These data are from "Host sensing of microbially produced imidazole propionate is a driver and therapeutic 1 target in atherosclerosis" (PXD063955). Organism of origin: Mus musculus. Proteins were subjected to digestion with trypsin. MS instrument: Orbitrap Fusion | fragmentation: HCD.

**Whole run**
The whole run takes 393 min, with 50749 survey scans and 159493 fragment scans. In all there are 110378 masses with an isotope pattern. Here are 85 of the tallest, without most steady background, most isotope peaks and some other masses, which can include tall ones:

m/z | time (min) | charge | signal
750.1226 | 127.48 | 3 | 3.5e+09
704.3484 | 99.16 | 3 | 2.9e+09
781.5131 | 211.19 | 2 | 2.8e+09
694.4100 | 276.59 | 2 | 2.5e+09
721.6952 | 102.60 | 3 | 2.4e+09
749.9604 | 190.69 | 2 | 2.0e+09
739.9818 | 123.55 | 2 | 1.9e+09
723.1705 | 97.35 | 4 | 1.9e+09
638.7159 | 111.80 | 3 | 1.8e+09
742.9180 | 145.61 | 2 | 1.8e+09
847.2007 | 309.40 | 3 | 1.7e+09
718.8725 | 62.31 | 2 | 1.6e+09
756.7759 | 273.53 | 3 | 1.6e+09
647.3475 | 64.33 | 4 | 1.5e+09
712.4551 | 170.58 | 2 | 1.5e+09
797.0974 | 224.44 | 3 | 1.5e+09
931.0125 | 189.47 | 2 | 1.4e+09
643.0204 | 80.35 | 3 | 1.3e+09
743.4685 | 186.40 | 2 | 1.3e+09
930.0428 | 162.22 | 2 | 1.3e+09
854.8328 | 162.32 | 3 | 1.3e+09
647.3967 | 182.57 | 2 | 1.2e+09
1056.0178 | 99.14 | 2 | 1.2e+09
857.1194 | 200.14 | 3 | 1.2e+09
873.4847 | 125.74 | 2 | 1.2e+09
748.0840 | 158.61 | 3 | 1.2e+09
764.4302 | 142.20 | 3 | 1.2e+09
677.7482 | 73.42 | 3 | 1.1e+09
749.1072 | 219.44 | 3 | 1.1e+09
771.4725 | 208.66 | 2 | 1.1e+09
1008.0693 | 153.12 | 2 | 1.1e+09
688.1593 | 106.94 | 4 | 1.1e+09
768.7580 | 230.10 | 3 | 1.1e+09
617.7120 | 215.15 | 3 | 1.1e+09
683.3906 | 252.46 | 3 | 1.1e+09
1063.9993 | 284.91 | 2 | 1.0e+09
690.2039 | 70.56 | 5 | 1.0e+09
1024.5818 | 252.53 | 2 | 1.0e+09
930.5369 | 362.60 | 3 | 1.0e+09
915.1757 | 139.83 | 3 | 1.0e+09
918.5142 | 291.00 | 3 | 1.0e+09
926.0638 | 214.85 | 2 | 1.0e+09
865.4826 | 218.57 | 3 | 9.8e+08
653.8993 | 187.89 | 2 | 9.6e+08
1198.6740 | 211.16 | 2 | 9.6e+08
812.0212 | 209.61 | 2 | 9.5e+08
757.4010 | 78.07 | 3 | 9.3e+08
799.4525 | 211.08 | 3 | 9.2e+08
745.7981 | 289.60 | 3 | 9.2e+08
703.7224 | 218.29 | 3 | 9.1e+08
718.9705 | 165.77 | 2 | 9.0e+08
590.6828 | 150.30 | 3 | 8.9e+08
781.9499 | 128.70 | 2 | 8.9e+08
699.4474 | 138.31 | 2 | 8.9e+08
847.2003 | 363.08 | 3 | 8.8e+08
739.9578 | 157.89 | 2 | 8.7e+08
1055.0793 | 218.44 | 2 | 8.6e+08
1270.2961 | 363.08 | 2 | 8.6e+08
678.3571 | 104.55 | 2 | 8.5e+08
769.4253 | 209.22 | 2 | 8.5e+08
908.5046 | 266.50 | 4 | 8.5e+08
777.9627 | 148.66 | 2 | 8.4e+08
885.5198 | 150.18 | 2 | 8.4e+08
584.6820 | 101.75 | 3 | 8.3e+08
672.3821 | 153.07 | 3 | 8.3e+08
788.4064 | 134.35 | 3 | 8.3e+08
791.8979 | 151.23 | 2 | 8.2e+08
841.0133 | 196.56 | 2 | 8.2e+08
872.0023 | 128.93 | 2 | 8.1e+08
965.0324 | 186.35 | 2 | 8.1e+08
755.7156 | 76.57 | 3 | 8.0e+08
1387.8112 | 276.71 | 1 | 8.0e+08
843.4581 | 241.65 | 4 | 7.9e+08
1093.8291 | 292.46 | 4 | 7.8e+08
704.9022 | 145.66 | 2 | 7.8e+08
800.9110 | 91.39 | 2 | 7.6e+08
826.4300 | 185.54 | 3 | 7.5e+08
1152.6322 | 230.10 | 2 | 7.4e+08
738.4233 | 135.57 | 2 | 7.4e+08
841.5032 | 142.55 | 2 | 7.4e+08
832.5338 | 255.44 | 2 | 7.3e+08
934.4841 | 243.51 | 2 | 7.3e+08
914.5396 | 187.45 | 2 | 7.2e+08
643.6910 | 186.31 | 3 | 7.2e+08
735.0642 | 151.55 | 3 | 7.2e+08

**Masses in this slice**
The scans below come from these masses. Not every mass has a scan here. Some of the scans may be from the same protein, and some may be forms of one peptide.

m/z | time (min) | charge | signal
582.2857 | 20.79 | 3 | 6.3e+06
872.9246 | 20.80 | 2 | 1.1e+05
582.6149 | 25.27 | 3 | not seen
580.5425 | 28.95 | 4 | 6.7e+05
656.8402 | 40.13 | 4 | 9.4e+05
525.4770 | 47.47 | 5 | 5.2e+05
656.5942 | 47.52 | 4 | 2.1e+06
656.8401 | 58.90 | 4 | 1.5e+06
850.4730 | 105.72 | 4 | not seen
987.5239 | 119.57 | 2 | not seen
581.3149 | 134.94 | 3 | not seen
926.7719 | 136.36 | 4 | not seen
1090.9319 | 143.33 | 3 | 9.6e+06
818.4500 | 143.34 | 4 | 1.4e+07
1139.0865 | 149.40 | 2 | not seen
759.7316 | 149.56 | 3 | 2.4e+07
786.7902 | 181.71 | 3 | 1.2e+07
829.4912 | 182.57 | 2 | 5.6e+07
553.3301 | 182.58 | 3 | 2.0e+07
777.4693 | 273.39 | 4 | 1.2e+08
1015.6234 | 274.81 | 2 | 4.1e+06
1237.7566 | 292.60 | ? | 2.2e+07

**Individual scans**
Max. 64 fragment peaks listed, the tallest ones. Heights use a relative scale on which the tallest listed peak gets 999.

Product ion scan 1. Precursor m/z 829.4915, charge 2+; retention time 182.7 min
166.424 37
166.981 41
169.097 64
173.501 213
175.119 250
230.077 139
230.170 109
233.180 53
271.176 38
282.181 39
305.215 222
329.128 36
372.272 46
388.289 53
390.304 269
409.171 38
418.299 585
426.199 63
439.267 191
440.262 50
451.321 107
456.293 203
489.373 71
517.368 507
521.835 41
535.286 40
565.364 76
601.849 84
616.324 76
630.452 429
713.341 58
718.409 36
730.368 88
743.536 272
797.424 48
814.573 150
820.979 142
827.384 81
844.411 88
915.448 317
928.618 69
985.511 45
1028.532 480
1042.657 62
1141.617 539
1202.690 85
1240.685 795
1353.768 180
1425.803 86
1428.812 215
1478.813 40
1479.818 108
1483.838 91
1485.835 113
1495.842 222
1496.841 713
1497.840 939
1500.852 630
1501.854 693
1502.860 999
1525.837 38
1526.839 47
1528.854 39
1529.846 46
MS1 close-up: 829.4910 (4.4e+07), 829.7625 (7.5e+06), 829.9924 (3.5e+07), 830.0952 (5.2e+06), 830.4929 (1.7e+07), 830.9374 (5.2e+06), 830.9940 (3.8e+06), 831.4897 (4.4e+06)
ID: [+304.2071]-LVILANNC[+57.0215]PALR (confidence 99%)
Annotation:
1240.685 y11
418.299 b1
1141.617 y10
517.368 b2
1028.532 y9
630.452 b3
915.448 y8
743.536 b4
390.304 a1
175.119 y1
305.215 intact tag
456.293 y4
439.267 y4-NH3
814.573 b5
820.979 precursor-NH3(2+)
730.368 y6
844.411 y7
1202.690 b8
827.384 y7-NH3
616.324 y5
489.373 a2
928.618 b6
169.097 int PA
1042.657 b7
713.341 y6-NH3
282.181 int PAL
271.176 y2-NH3
329.128 int C[+57.0215]PA

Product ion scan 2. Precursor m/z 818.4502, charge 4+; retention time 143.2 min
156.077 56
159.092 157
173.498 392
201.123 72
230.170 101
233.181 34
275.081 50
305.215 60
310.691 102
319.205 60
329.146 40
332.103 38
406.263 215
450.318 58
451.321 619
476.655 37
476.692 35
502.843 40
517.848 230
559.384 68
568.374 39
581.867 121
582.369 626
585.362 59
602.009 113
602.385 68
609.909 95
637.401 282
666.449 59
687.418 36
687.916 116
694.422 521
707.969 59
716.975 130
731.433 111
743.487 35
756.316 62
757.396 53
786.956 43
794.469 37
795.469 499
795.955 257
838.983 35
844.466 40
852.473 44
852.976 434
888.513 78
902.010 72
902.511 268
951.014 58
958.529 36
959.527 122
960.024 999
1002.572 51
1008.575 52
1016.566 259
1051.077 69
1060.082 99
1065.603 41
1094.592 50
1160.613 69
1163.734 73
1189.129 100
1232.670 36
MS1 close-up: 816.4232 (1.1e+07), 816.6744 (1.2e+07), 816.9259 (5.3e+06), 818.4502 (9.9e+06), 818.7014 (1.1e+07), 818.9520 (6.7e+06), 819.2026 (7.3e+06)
ID: [+304.2071]-TPVK[+304.2071]EPNSENVDISSGGGVTGWK[+304.2071] (confidence 99%)
Annotation:
960.024 b12(2+)
582.369 b5(2+)
451.321 y1
694.422 y3
795.469 y4
852.976 b10(2+)
637.401 y2
902.511 b11(2+)
1016.566 b13(2+)
795.955 b9(2+)
517.848 b4(2+)
406.263 b1
159.092 imm W
687.916 b7(2+)
731.433 b8(2+)
310.691 y2-NH3(2+)
1189.129 b18(2+)
1060.082 b14(2+)
1163.734 b5
201.123 int IS
1051.077 b14-H2O(2+)
1160.613 b17(2+)
602.385 b3
319.205 y2(2+)
305.215 intact tag
951.014 b12-H2O(2+)
1008.575 y7
1094.592 b15-H2O(2+)
786.956 b9-H2O(2+)
1065.603 y8
329.146 int NVD
844.466 b10-NH3(2+)

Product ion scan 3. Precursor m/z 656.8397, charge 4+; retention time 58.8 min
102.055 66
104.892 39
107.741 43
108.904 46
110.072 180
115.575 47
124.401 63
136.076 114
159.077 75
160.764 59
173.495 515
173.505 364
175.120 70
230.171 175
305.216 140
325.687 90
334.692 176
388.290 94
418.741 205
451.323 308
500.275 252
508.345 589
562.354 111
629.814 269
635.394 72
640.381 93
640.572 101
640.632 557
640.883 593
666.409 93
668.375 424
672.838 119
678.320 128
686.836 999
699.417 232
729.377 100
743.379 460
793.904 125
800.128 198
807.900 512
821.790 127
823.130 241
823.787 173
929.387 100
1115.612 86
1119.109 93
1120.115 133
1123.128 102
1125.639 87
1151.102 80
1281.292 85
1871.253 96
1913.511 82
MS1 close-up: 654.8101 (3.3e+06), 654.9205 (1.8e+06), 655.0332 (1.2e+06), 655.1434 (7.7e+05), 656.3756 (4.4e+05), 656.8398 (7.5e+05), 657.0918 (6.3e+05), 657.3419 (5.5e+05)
ID: [+304.2071]-TGVHHYSGN[+0.9840]NIELGTAC[+57.0215]GK[+304.2071] (confidence 90%)
Annotation:
686.836 b10(2+)
508.345 y2
807.900 b12(2+)
743.379 b11(2+)
668.375 y3
451.323 y1
629.814 b9(2+)
500.275 b6(2+)
699.417 b4
418.741 b5(2+)
110.072 imm H
334.692 y3(2+)
305.216 intact tag
678.320 b10-NH3(2+)
136.076 imm Y
562.354 b3
159.077 int GT
102.055 imm E

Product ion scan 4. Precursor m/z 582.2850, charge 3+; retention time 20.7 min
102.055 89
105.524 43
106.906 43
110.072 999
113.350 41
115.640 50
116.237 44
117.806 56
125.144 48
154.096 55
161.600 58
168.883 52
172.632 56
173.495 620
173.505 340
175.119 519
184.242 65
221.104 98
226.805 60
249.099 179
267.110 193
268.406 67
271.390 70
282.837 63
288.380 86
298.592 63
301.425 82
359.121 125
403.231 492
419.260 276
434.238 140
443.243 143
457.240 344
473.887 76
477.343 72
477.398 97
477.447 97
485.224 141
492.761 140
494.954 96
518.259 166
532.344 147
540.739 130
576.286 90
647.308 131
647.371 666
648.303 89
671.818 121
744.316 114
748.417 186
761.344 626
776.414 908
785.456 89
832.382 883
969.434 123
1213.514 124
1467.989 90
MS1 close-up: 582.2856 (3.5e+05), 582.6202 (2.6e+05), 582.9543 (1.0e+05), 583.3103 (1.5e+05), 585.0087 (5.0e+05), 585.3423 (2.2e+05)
ID: [+304.2071]-NIDEHANEDVER (confidence 99%)
Annotation:
110.072 imm H
776.414 b4
832.382 y7
647.371 b3
761.344 y6
175.119 y1
403.231 y3
457.240 b5(2+)
419.260 b1
267.110 int EH
748.417 a4
249.099 int EH-H2O
518.259 y4
532.344 b2
485.224 y8(2+)
492.761 b6(2+)
647.308 y5
540.739 y9-H2O(2+)
359.121 int NED
1213.514 y10
969.434 y8
671.818 b9(2+)
744.316 y6-NH3
576.286 precursor-H2O(3+)
102.055 imm E

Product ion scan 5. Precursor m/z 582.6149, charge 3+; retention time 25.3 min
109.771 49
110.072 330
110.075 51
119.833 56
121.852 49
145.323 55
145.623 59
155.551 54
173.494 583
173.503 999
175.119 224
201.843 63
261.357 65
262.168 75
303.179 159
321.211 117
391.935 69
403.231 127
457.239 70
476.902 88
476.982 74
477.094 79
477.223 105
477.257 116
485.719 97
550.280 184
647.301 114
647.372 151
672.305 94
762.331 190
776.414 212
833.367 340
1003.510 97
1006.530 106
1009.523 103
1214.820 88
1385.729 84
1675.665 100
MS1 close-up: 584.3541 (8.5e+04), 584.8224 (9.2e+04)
Relative to scan 4, this peptide measures about 0.99 Da heavier. The peaks in common include that scan's b3, b4, b5(2+), y1, y3 and y5. Moved by the same mass, divided by the ion's charge: scan 4's b9(2+) to 672.305, y6 to 762.331, y7 to 833.367, y8(2+) to 485.719.
ID: [+304.2071]-NIDEHAN[+0.9840]EDVER (confidence 99%)
Annotation:
833.367 y7
110.072 imm H
175.119 y1
776.414 b4
762.331 y6
647.372 b3
403.231 y3
647.301 y5
485.719 y8(2+)
672.305 b9(2+)
457.239 b5(2+)

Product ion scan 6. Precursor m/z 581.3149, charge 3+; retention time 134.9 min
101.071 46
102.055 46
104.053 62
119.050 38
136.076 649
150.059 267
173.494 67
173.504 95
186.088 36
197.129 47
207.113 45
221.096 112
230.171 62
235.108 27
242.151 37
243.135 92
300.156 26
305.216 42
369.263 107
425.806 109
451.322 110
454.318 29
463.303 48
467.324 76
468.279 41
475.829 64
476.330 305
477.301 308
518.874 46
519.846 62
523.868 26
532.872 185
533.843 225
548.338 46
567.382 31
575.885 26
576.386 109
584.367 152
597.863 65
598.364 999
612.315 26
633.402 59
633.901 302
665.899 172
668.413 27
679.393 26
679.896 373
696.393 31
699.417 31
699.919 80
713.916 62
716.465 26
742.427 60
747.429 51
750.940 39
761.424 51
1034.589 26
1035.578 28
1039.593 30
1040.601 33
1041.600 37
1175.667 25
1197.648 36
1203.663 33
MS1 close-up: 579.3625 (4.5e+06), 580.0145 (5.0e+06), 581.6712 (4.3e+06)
ID: [+304.2071]-K[+304.2071]SEIEYYAM (confidence 99%)
Annotation:
598.364 b5(2+)
136.076 imm Y
679.896 b6(2+)
477.301 b3(2+)
150.059 y1
533.843 b4(2+)
221.096 y2
369.263 b1(2+)
243.135 int EI
104.053 imm M
761.424 b7(2+)
102.055 imm E
207.113 int YA-CO
305.216 intact tag
235.108 int YA

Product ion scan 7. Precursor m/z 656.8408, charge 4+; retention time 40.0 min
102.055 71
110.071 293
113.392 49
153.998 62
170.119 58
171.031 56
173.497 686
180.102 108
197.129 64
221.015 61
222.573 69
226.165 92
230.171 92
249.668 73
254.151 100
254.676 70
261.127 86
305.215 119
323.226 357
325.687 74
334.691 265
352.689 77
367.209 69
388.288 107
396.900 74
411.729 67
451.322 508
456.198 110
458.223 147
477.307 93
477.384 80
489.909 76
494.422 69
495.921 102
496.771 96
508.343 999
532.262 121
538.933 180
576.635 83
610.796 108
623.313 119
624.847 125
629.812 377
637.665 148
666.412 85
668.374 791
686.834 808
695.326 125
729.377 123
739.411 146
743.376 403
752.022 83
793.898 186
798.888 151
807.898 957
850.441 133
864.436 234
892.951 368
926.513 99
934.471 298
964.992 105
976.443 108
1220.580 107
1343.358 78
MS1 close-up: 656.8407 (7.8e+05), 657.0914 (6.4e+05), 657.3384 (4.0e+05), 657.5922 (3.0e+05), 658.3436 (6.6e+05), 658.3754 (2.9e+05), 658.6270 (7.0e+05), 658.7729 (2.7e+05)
Same precursor as scan 3, but 19 min earlier. Recurring here: scan 3's b9(2+), b10(2+), b11(2+), b12(2+), y1, y2, y3 and y3(2+).
ID: [+304.2071]-TGVHHYSGN[+0.9840]NIELGTAC[+57.0215]GK[+304.2071] (confidence 80%)
Annotation:
508.343 y2
807.898 b12(2+)
686.834 b10(2+)
668.374 y3
451.322 y1
743.376 b11(2+)
629.812 b9(2+)
892.951 b14(2+)
934.471 b15-H2O(2+)
110.071 imm H
334.691 y3(2+)
864.436 b13(2+)
538.933 b12(3+)
798.888 b12-H2O(2+)
458.223 b10(3+)
739.411 y4
305.215 intact tag
495.921 b11(3+)
226.165 y1(2+)
576.635 b13(3+)
102.055 imm E
254.676 y2(2+)
411.729 y5-H2O(2+)

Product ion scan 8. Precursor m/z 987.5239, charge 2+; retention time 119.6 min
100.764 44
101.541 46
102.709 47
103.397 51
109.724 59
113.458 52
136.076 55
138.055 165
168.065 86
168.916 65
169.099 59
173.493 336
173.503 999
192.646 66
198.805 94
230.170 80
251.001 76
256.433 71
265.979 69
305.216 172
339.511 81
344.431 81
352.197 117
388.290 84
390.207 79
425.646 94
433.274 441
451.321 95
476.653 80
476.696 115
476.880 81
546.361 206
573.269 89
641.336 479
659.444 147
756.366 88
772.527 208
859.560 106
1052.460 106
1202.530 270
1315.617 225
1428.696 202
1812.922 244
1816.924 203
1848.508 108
ID: [+304.2071]-QILLSTEEDSGAGPPR (confidence 90%)
Annotation:
641.336 y7
433.274 b1
1202.530 y12
1315.617 y13
772.527 b4
546.361 b2
1428.696 y14
305.216 intact tag
659.444 b3
352.197 y3-NH3
859.560 b5
756.366 y8

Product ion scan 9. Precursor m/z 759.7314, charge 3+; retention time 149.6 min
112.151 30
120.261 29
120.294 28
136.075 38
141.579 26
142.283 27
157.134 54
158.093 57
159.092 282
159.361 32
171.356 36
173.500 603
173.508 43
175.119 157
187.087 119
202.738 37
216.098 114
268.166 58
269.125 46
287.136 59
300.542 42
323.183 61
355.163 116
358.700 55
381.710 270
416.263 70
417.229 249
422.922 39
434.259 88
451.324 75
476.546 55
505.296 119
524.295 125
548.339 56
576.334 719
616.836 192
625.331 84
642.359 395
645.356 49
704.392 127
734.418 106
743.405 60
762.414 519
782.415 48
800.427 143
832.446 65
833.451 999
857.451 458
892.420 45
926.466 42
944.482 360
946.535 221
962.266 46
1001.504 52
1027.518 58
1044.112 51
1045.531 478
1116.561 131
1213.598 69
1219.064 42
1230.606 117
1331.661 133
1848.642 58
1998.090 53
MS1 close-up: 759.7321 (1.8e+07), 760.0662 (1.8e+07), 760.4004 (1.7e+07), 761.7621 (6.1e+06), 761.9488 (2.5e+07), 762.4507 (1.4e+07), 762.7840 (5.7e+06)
ID: [+304.2071]-EAAWAITNATSGGTPEQIR (confidence 99%)
Annotation:
833.451 b5
576.334 b3
762.414 b4
1045.531 y10
857.451 y8
642.359 y5
944.482 y9
159.092 imm W
946.535 b6
175.119 y1
800.427 y7
1331.661 y13
1116.561 y11
505.296 b2
1230.606 y12
355.163 int PEQ
216.098 int TN
734.418 a4
434.259 b1
625.331 y5-NH3
416.263 y3
743.405 y6
287.136 int TNA
1027.518 y10-H2O
158.093 y1-NH3
548.339 a3
782.415 y7-H2O
269.125 int TNA-H2O
926.466 y9-H2O

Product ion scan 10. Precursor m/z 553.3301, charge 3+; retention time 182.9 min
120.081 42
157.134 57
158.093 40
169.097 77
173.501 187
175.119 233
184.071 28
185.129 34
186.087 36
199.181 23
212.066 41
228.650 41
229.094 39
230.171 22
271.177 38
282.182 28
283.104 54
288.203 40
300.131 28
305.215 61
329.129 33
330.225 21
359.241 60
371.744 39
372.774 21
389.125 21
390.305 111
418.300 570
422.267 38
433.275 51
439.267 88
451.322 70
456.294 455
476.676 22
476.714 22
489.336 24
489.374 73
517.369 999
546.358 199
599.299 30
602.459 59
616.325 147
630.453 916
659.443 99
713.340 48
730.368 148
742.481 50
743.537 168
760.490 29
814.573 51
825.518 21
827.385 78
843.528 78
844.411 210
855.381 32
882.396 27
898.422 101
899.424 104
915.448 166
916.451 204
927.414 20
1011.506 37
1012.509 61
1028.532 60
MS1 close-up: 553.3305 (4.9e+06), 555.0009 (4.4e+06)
Same neutral mass as scan 1, at another charge and at about the same time. Recurring here: scan 1's b5, y1, y4, y5, y6, y7, y8 and y9.
ID: [+304.2071]-LVILANNC[+57.0215]PALR (confidence 99%)
Annotation:
517.369 b2
630.453 b3
418.300 b1
456.294 y4
175.119 y1
844.411 y7
743.537 b4
915.448 y8
730.368 y6
616.325 y5
390.305 a1
899.424 y8-NH3 isotope
898.422 y8-NH3
439.267 y4-NH3
827.385 y7-NH3
169.097 int PA
489.374 a2
305.215 intact tag
1028.532 y9
359.241 y3
602.459 a3
157.134 int LA-CO
814.573 b5
713.340 y6-NH3
228.650 y4(2+)
158.093 y1-NH3
288.203 y2
229.094 int NN
271.177 y2-NH3
1011.506 y9-NH3
186.087 int AN
185.129 int LA
329.129 int C[+57.0215]PA
599.299 y5-NH3
282.182 int PAL
300.131 int ANN
389.125 int NNC[+57.0215]

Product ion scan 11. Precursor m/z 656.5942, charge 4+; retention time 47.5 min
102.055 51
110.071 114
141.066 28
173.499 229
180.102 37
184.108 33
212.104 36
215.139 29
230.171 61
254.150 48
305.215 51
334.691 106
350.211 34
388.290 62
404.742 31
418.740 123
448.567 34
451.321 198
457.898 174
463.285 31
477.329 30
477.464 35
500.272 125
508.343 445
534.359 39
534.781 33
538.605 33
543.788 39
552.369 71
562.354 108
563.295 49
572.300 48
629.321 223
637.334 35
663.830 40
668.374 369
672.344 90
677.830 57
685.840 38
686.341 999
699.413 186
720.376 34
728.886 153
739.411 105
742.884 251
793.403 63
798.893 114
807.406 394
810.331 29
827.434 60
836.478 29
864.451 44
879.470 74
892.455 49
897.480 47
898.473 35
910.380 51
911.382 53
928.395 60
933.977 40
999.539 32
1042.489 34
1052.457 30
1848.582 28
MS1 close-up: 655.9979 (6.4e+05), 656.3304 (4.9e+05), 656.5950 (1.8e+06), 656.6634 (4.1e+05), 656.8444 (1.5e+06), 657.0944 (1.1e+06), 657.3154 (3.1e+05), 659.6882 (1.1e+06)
Relative to scan 3, this peptide measures about 0.98 Da lighter. Shared peaks include scan 3's b3, b4, b5(2+), b6(2+), y1, y2, y3 and y3(2+). Moved by the same mass, divided by the ion's charge: that scan's b9(2+) to 629.321, b10(2+) to 686.341, b11(2+) to 742.884, b12(2+) to 807.406.
ID: [+304.2071]-TGVHHYSGNNIELGTAC[+57.0215]GK[+304.2071] (confidence 99%)
Annotation:
686.341 b10(2+)
508.343 y2
807.406 b12(2+)
668.374 y3
742.884 b11(2+)
629.321 b9(2+)
451.321 y1
699.413 b4
457.898 b10(3+)
500.272 b6(2+)
418.740 b5(2+)
798.893 b12-NH3(2+)
110.071 imm H
562.354 b3
334.691 y3(2+)
739.411 y4
879.470 y6-H2O
677.830 b10-NH3(2+)
305.215 intact tag
102.055 imm E
892.455 b14(2+)
563.295 b8-H2O(2+)
572.300 b8(2+)
897.480 y6
933.977 b15-H2O(2+)
534.359 a3
543.788 b7(2+)
350.211 b4(2+)
534.781 b7-H2O(2+)
538.605 b12(3+)
999.539 b6
463.285 b2
836.478 b5

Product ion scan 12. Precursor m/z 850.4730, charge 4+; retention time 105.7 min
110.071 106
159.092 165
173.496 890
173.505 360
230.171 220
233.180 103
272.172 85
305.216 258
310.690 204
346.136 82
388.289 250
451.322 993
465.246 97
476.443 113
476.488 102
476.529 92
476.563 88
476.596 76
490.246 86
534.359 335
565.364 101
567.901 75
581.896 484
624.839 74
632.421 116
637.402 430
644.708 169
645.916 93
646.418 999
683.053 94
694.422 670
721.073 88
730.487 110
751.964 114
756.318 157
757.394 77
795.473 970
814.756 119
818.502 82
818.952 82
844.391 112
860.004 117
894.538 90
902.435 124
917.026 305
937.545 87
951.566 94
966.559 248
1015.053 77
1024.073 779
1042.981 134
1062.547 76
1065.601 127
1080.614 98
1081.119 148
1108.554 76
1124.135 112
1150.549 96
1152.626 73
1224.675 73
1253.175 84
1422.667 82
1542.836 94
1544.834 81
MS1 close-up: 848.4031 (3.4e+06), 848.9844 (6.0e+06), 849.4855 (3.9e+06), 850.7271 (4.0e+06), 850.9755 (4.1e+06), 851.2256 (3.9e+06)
Relative to scan 2, the neutral mass is about 128.09 Da heavier. The peaks in common include scan 2's y1, y2, y3, y4 and y8. Moved by the same mass, divided by the ion's charge: that scan's b1 to 534.359 (b2 here), b3 to 730.487 (b4 here), b4(2+) to 581.896 (b5(2+) here), b5(2+) to 646.418 (b6(2+) here), b7(2+) to 751.964 (b8(2+) here).
ID: [+304.2071]-KTPVK[+304.2071]EPNSENVDISSGGGVTGWK[+304.2071] (confidence 60%) or K[+304.2071]TPVK[+304.2071]EPNSENVDISSGGGVTGWK[+304.2071] (confidence 40%)
Localization is not certain.
Annotation, assuming the first:
646.418 b6(2+)
451.322 y1
795.473 y4
1024.073 b13(2+)
694.422 y3
581.896 b5(2+)
637.402 y2
534.359 b2
917.026 b11(2+)
305.216 intact tag
966.559 b12(2+)
310.690 y2-NH3(2+)
644.708 b12(3+)
159.092 imm W
1081.119 b14(2+) isotope
1065.601 y8
860.004 b10(2+)
751.964 b8(2+)
1124.135 b15(2+)
730.487 b4
1080.614 b14(2+)
683.053 b13(3+)
951.566 y6
894.538 y5
1253.175 b19(2+)
1224.675 b18(2+)

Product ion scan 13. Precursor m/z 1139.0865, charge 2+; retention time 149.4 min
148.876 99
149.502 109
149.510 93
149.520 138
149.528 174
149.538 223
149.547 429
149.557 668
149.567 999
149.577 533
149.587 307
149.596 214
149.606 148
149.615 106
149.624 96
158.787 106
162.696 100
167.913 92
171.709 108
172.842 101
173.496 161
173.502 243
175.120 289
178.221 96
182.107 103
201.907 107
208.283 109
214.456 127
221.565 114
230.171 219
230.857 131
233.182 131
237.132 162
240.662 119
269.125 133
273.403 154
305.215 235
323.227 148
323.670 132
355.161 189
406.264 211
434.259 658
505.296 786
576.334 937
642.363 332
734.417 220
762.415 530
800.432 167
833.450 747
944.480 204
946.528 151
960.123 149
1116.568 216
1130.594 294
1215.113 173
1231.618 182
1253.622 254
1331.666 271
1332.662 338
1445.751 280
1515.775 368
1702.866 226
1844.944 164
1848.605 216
Same neutral mass as scan 9, in a different charge state and at about the same time. Shared peaks include scan 9's b5, b6, y1, y5, y7, y9, y11 and y13.
ID: [+304.2071]-EAAWAITNATSGGTPEQIR (confidence 90%)
Annotation:
576.334 b3
505.296 b2
833.450 b5
434.259 b1
762.415 b4
1515.775 y15
1332.662 y13 isotope
642.363 y5
1130.594 precursor-NH3(2+)
175.120 y1
1331.666 y13
305.215 intact tag
734.417 a4
1116.568 y11
406.264 a1
944.480 y9
355.161 int PEQ
800.432 y7
946.528 b6

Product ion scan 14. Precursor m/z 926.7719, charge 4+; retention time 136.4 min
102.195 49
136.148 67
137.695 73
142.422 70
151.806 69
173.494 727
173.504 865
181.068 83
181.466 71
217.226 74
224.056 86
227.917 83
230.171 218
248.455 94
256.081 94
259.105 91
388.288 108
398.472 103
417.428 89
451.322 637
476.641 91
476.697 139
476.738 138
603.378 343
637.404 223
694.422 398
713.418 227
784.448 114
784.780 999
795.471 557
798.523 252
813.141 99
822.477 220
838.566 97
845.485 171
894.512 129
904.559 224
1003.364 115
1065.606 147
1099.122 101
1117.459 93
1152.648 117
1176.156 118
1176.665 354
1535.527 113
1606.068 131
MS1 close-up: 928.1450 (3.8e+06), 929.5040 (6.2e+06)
Relative to scan 2, this peptide measures about 433.29 Da heavier. Recurring here: scan 2's y1, y2, y3, y4 and y8. Moved by the same mass, divided by the ion's charge: that scan's b7(2+) to 904.559 (b8(2+) here), b12(2+) to 1176.665 (b13(2+) here).
ID: [+304.2071]-K[+304.2071]TPVK[+304.2071]EPN[+0.9840]SENVDISSGGGVTGWK[+304.2071] (confidence 90%) or [+304.2071]-K[+304.2071]TPVK[+304.2071]EPNSEN[+0.9840]VDISSGGGVTGWK[+304.2071] (confidence 5%)
Localization is not certain.
Annotation, assuming the first:
784.780 b13(3+)
451.322 y1
795.471 y4
694.422 y3
1176.665 b13(2+)
603.378 b8(3+)
798.523 b6(2+)
713.418 b11(3+)
904.559 b8(2+)
637.404 y2
822.477 b14(3+)
1065.606 y8
1152.648 y9
838.566 b2
259.105 int SGGG

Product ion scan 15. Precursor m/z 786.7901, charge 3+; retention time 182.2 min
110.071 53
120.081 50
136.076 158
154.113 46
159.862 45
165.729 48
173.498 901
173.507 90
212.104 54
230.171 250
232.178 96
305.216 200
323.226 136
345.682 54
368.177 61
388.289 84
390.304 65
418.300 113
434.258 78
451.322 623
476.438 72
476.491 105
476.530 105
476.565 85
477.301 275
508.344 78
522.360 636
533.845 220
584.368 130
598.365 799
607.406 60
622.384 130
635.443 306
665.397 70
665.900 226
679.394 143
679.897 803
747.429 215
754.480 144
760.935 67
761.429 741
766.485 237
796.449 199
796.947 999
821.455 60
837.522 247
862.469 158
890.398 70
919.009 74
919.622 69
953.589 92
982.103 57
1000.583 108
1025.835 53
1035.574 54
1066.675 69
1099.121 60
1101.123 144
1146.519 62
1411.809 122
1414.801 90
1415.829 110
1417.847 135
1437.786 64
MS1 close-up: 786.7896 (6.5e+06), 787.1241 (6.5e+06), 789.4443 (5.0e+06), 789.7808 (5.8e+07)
Relative to scan 6, the neutral mass is about 616.43 Da heavier. Shared peaks include that scan's b3(2+), b4(2+), b5(2+), b6(2+) and b7(2+). Shifted by that mass: that scan's y1 to 766.485 (y4 here), y2 to 837.522 (y5 here).
ID: [+304.2071]-K[+304.2071]SEIEYYAMLAK[+304.2071] (confidence 99%)
Annotation:
796.947 b8(2+)
679.897 b6(2+)
598.365 b5(2+)
761.429 b7(2+)
522.360 y2
451.322 y1
635.443 y3
477.301 b3(2+)
837.522 y5
766.485 y4
533.845 b4(2+)
305.216 intact tag
862.469 b9(2+)
136.076 imm Y
1000.583 y6
953.589 b3
919.009 b10(2+)
1066.675 b4

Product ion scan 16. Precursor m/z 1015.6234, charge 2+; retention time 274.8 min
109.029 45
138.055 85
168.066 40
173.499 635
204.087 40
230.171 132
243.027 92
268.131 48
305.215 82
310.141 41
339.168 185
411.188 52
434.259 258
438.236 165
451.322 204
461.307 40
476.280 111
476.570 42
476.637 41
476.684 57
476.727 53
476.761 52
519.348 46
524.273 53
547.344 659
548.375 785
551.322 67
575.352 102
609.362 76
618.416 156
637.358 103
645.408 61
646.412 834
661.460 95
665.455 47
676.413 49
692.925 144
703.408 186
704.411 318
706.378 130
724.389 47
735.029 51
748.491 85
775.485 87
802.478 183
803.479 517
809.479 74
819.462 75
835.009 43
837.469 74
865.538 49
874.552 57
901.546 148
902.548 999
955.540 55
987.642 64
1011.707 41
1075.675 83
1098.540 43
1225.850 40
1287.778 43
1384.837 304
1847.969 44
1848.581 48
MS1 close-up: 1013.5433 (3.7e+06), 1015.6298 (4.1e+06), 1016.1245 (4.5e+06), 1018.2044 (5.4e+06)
ID: [+304.2071]-ELVPPDTLLSLPK[+304.2071] (confidence 99%)
Annotation:
646.412 b3
548.375 y2
547.344 b2
1384.837 y10
434.259 b1
451.322 y1
618.416 a3
692.925 y10(2+)
637.358 int PPDTLL
661.460 y3
748.491 y4
305.215 intact tag
955.540 b6
524.273 int PPDTL
411.188 int PPDT
519.348 a2
1287.778 y9
310.141 int PPD

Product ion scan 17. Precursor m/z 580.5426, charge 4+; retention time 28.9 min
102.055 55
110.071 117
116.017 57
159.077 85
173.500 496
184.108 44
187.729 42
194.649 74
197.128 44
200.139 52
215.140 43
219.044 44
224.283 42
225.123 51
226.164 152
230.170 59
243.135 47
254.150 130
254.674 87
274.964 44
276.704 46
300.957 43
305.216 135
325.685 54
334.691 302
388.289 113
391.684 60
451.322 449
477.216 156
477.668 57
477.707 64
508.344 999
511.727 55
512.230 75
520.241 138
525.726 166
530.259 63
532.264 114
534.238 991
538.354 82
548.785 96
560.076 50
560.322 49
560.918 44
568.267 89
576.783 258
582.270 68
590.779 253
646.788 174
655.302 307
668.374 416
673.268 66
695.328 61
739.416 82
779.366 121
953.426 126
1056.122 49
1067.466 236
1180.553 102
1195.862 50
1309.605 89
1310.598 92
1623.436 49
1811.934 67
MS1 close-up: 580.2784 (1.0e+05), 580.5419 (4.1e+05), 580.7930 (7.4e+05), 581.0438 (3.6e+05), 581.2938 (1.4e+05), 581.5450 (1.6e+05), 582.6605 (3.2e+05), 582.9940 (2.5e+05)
Against scan 11, the neutral mass is about 304.21 Da lighter. The peaks in common include that scan's y1, y2, y3, y3(2+) and y4. Shifted by that mass, divided by the ion's charge: that scan's b2 to 159.077, b5 to 532.264, b6 to 695.328, b7(2+) to 391.684, b9(2+) to 477.216.
ID: TGVHHYSGNNIELGTAC[+57.0215]GK[+304.2071] (confidence 99%)
Annotation:
508.344 y2
534.238 b10(2+)
451.322 y1
668.374 y3
655.302 b12(2+)
334.691 y3(2+)
590.779 b11(2+)
1067.466 b10
646.788 b12-NH3(2+)
525.726 b10-NH3(2+)
477.216 b9(2+)
226.164 y1(2+)
305.216 intact tag
953.426 b9
110.071 imm H
532.264 b5
1180.553 b11
1310.598 b12 isotope
1309.605 b12
254.674 y2(2+)
159.077 b2
739.416 y4
582.270 b11-NH3(2+)
695.328 b6
391.684 b7(2+)
102.055 imm E
225.123 int IE-H2O
243.135 int IE
215.140 int IE-CO

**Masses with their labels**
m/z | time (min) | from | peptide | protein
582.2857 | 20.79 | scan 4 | [+304.2071]-NIDEHANEDVER | Rab10
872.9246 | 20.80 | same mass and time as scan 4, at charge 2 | [+304.2071]-NIDEHANEDVER | Rab10
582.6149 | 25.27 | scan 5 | [+304.2071]-NIDEHAN[+0.9840]EDVER | Rab10
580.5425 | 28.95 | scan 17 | TGVHHYSGNNIELGTAC[+57.0215]GK[+304.2071] | Rpl30
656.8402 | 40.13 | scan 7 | [+304.2071]-TGVHHYSGN[+0.9840]NIELGTAC[+57.0215]GK[+304.2071] (uncertain) | Rpl30, if the peptide is right
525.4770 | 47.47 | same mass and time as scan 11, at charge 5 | [+304.2071]-TGVHHYSGNNIELGTAC[+57.0215]GK[+304.2071] | Rpl30
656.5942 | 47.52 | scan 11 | [+304.2071]-TGVHHYSGNNIELGTAC[+57.0215]GK[+304.2071] | Rpl30
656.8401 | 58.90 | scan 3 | [+304.2071]-TGVHHYSGN[+0.9840]NIELGTAC[+57.0215]GK[+304.2071] | Rpl30
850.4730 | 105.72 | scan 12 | [+304.2071]-KTPVK[+304.2071]EPNSENVDISSGGGVTGWK[+304.2071] (site uncertain) | Rab10
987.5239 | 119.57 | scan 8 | [+304.2071]-QILLSTEEDSGAGPPR | Arhgef1
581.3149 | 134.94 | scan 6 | [+304.2071]-K[+304.2071]SEIEYYAM | Rpl30
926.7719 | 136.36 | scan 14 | [+304.2071]-K[+304.2071]TPVK[+304.2071]EPN[+0.9840]SENVDISSGGGVTGWK[+304.2071] (site uncertain) | Rab10
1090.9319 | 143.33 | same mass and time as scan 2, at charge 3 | [+304.2071]-TPVK[+304.2071]EPNSENVDISSGGGVTGWK[+304.2071] | Rab10
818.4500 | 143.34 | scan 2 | [+304.2071]-TPVK[+304.2071]EPNSENVDISSGGGVTGWK[+304.2071] | Rab10
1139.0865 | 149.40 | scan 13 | [+304.2071]-EAAWAITNATSGGTPEQIR | Kpna6
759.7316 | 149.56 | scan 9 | [+304.2071]-EAAWAITNATSGGTPEQIR | Kpna6
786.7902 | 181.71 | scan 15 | [+304.2071]-K[+304.2071]SEIEYYAMLAK[+304.2071] | Rpl30
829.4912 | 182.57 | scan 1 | [+304.2071]-LVILANNC[+57.0215]PALR | Rpl30
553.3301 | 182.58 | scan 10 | [+304.2071]-LVILANNC[+57.0215]PALR | Rpl30
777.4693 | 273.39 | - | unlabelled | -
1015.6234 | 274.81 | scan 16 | [+304.2071]-ELVPPDTLLSLPK[+304.2071] | Arhgef1
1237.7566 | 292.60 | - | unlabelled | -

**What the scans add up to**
- Scans 1, 3, 6, 10, 11, 15 and 17: 4 peptides of Large ribosomal subunit protein eL30 (Rpl30, P62889). These scans cover residues 45-87 of its 115 residues. Scan 7 may belong here too.
- Scans 2, 4, 5, 12 and 14: 3 peptides of Ras-related protein Rab-10 (Rab10, P61027). These scans cover residues 106-117 and 173-196 of its 200 residues.
- Scans 8 and 16: 2 peptides of Rho guanine nucleotide exchange factor 1 (Arhgef1, Q61210). These scans cover residues 399-411 and 835-850 of its 920 residues.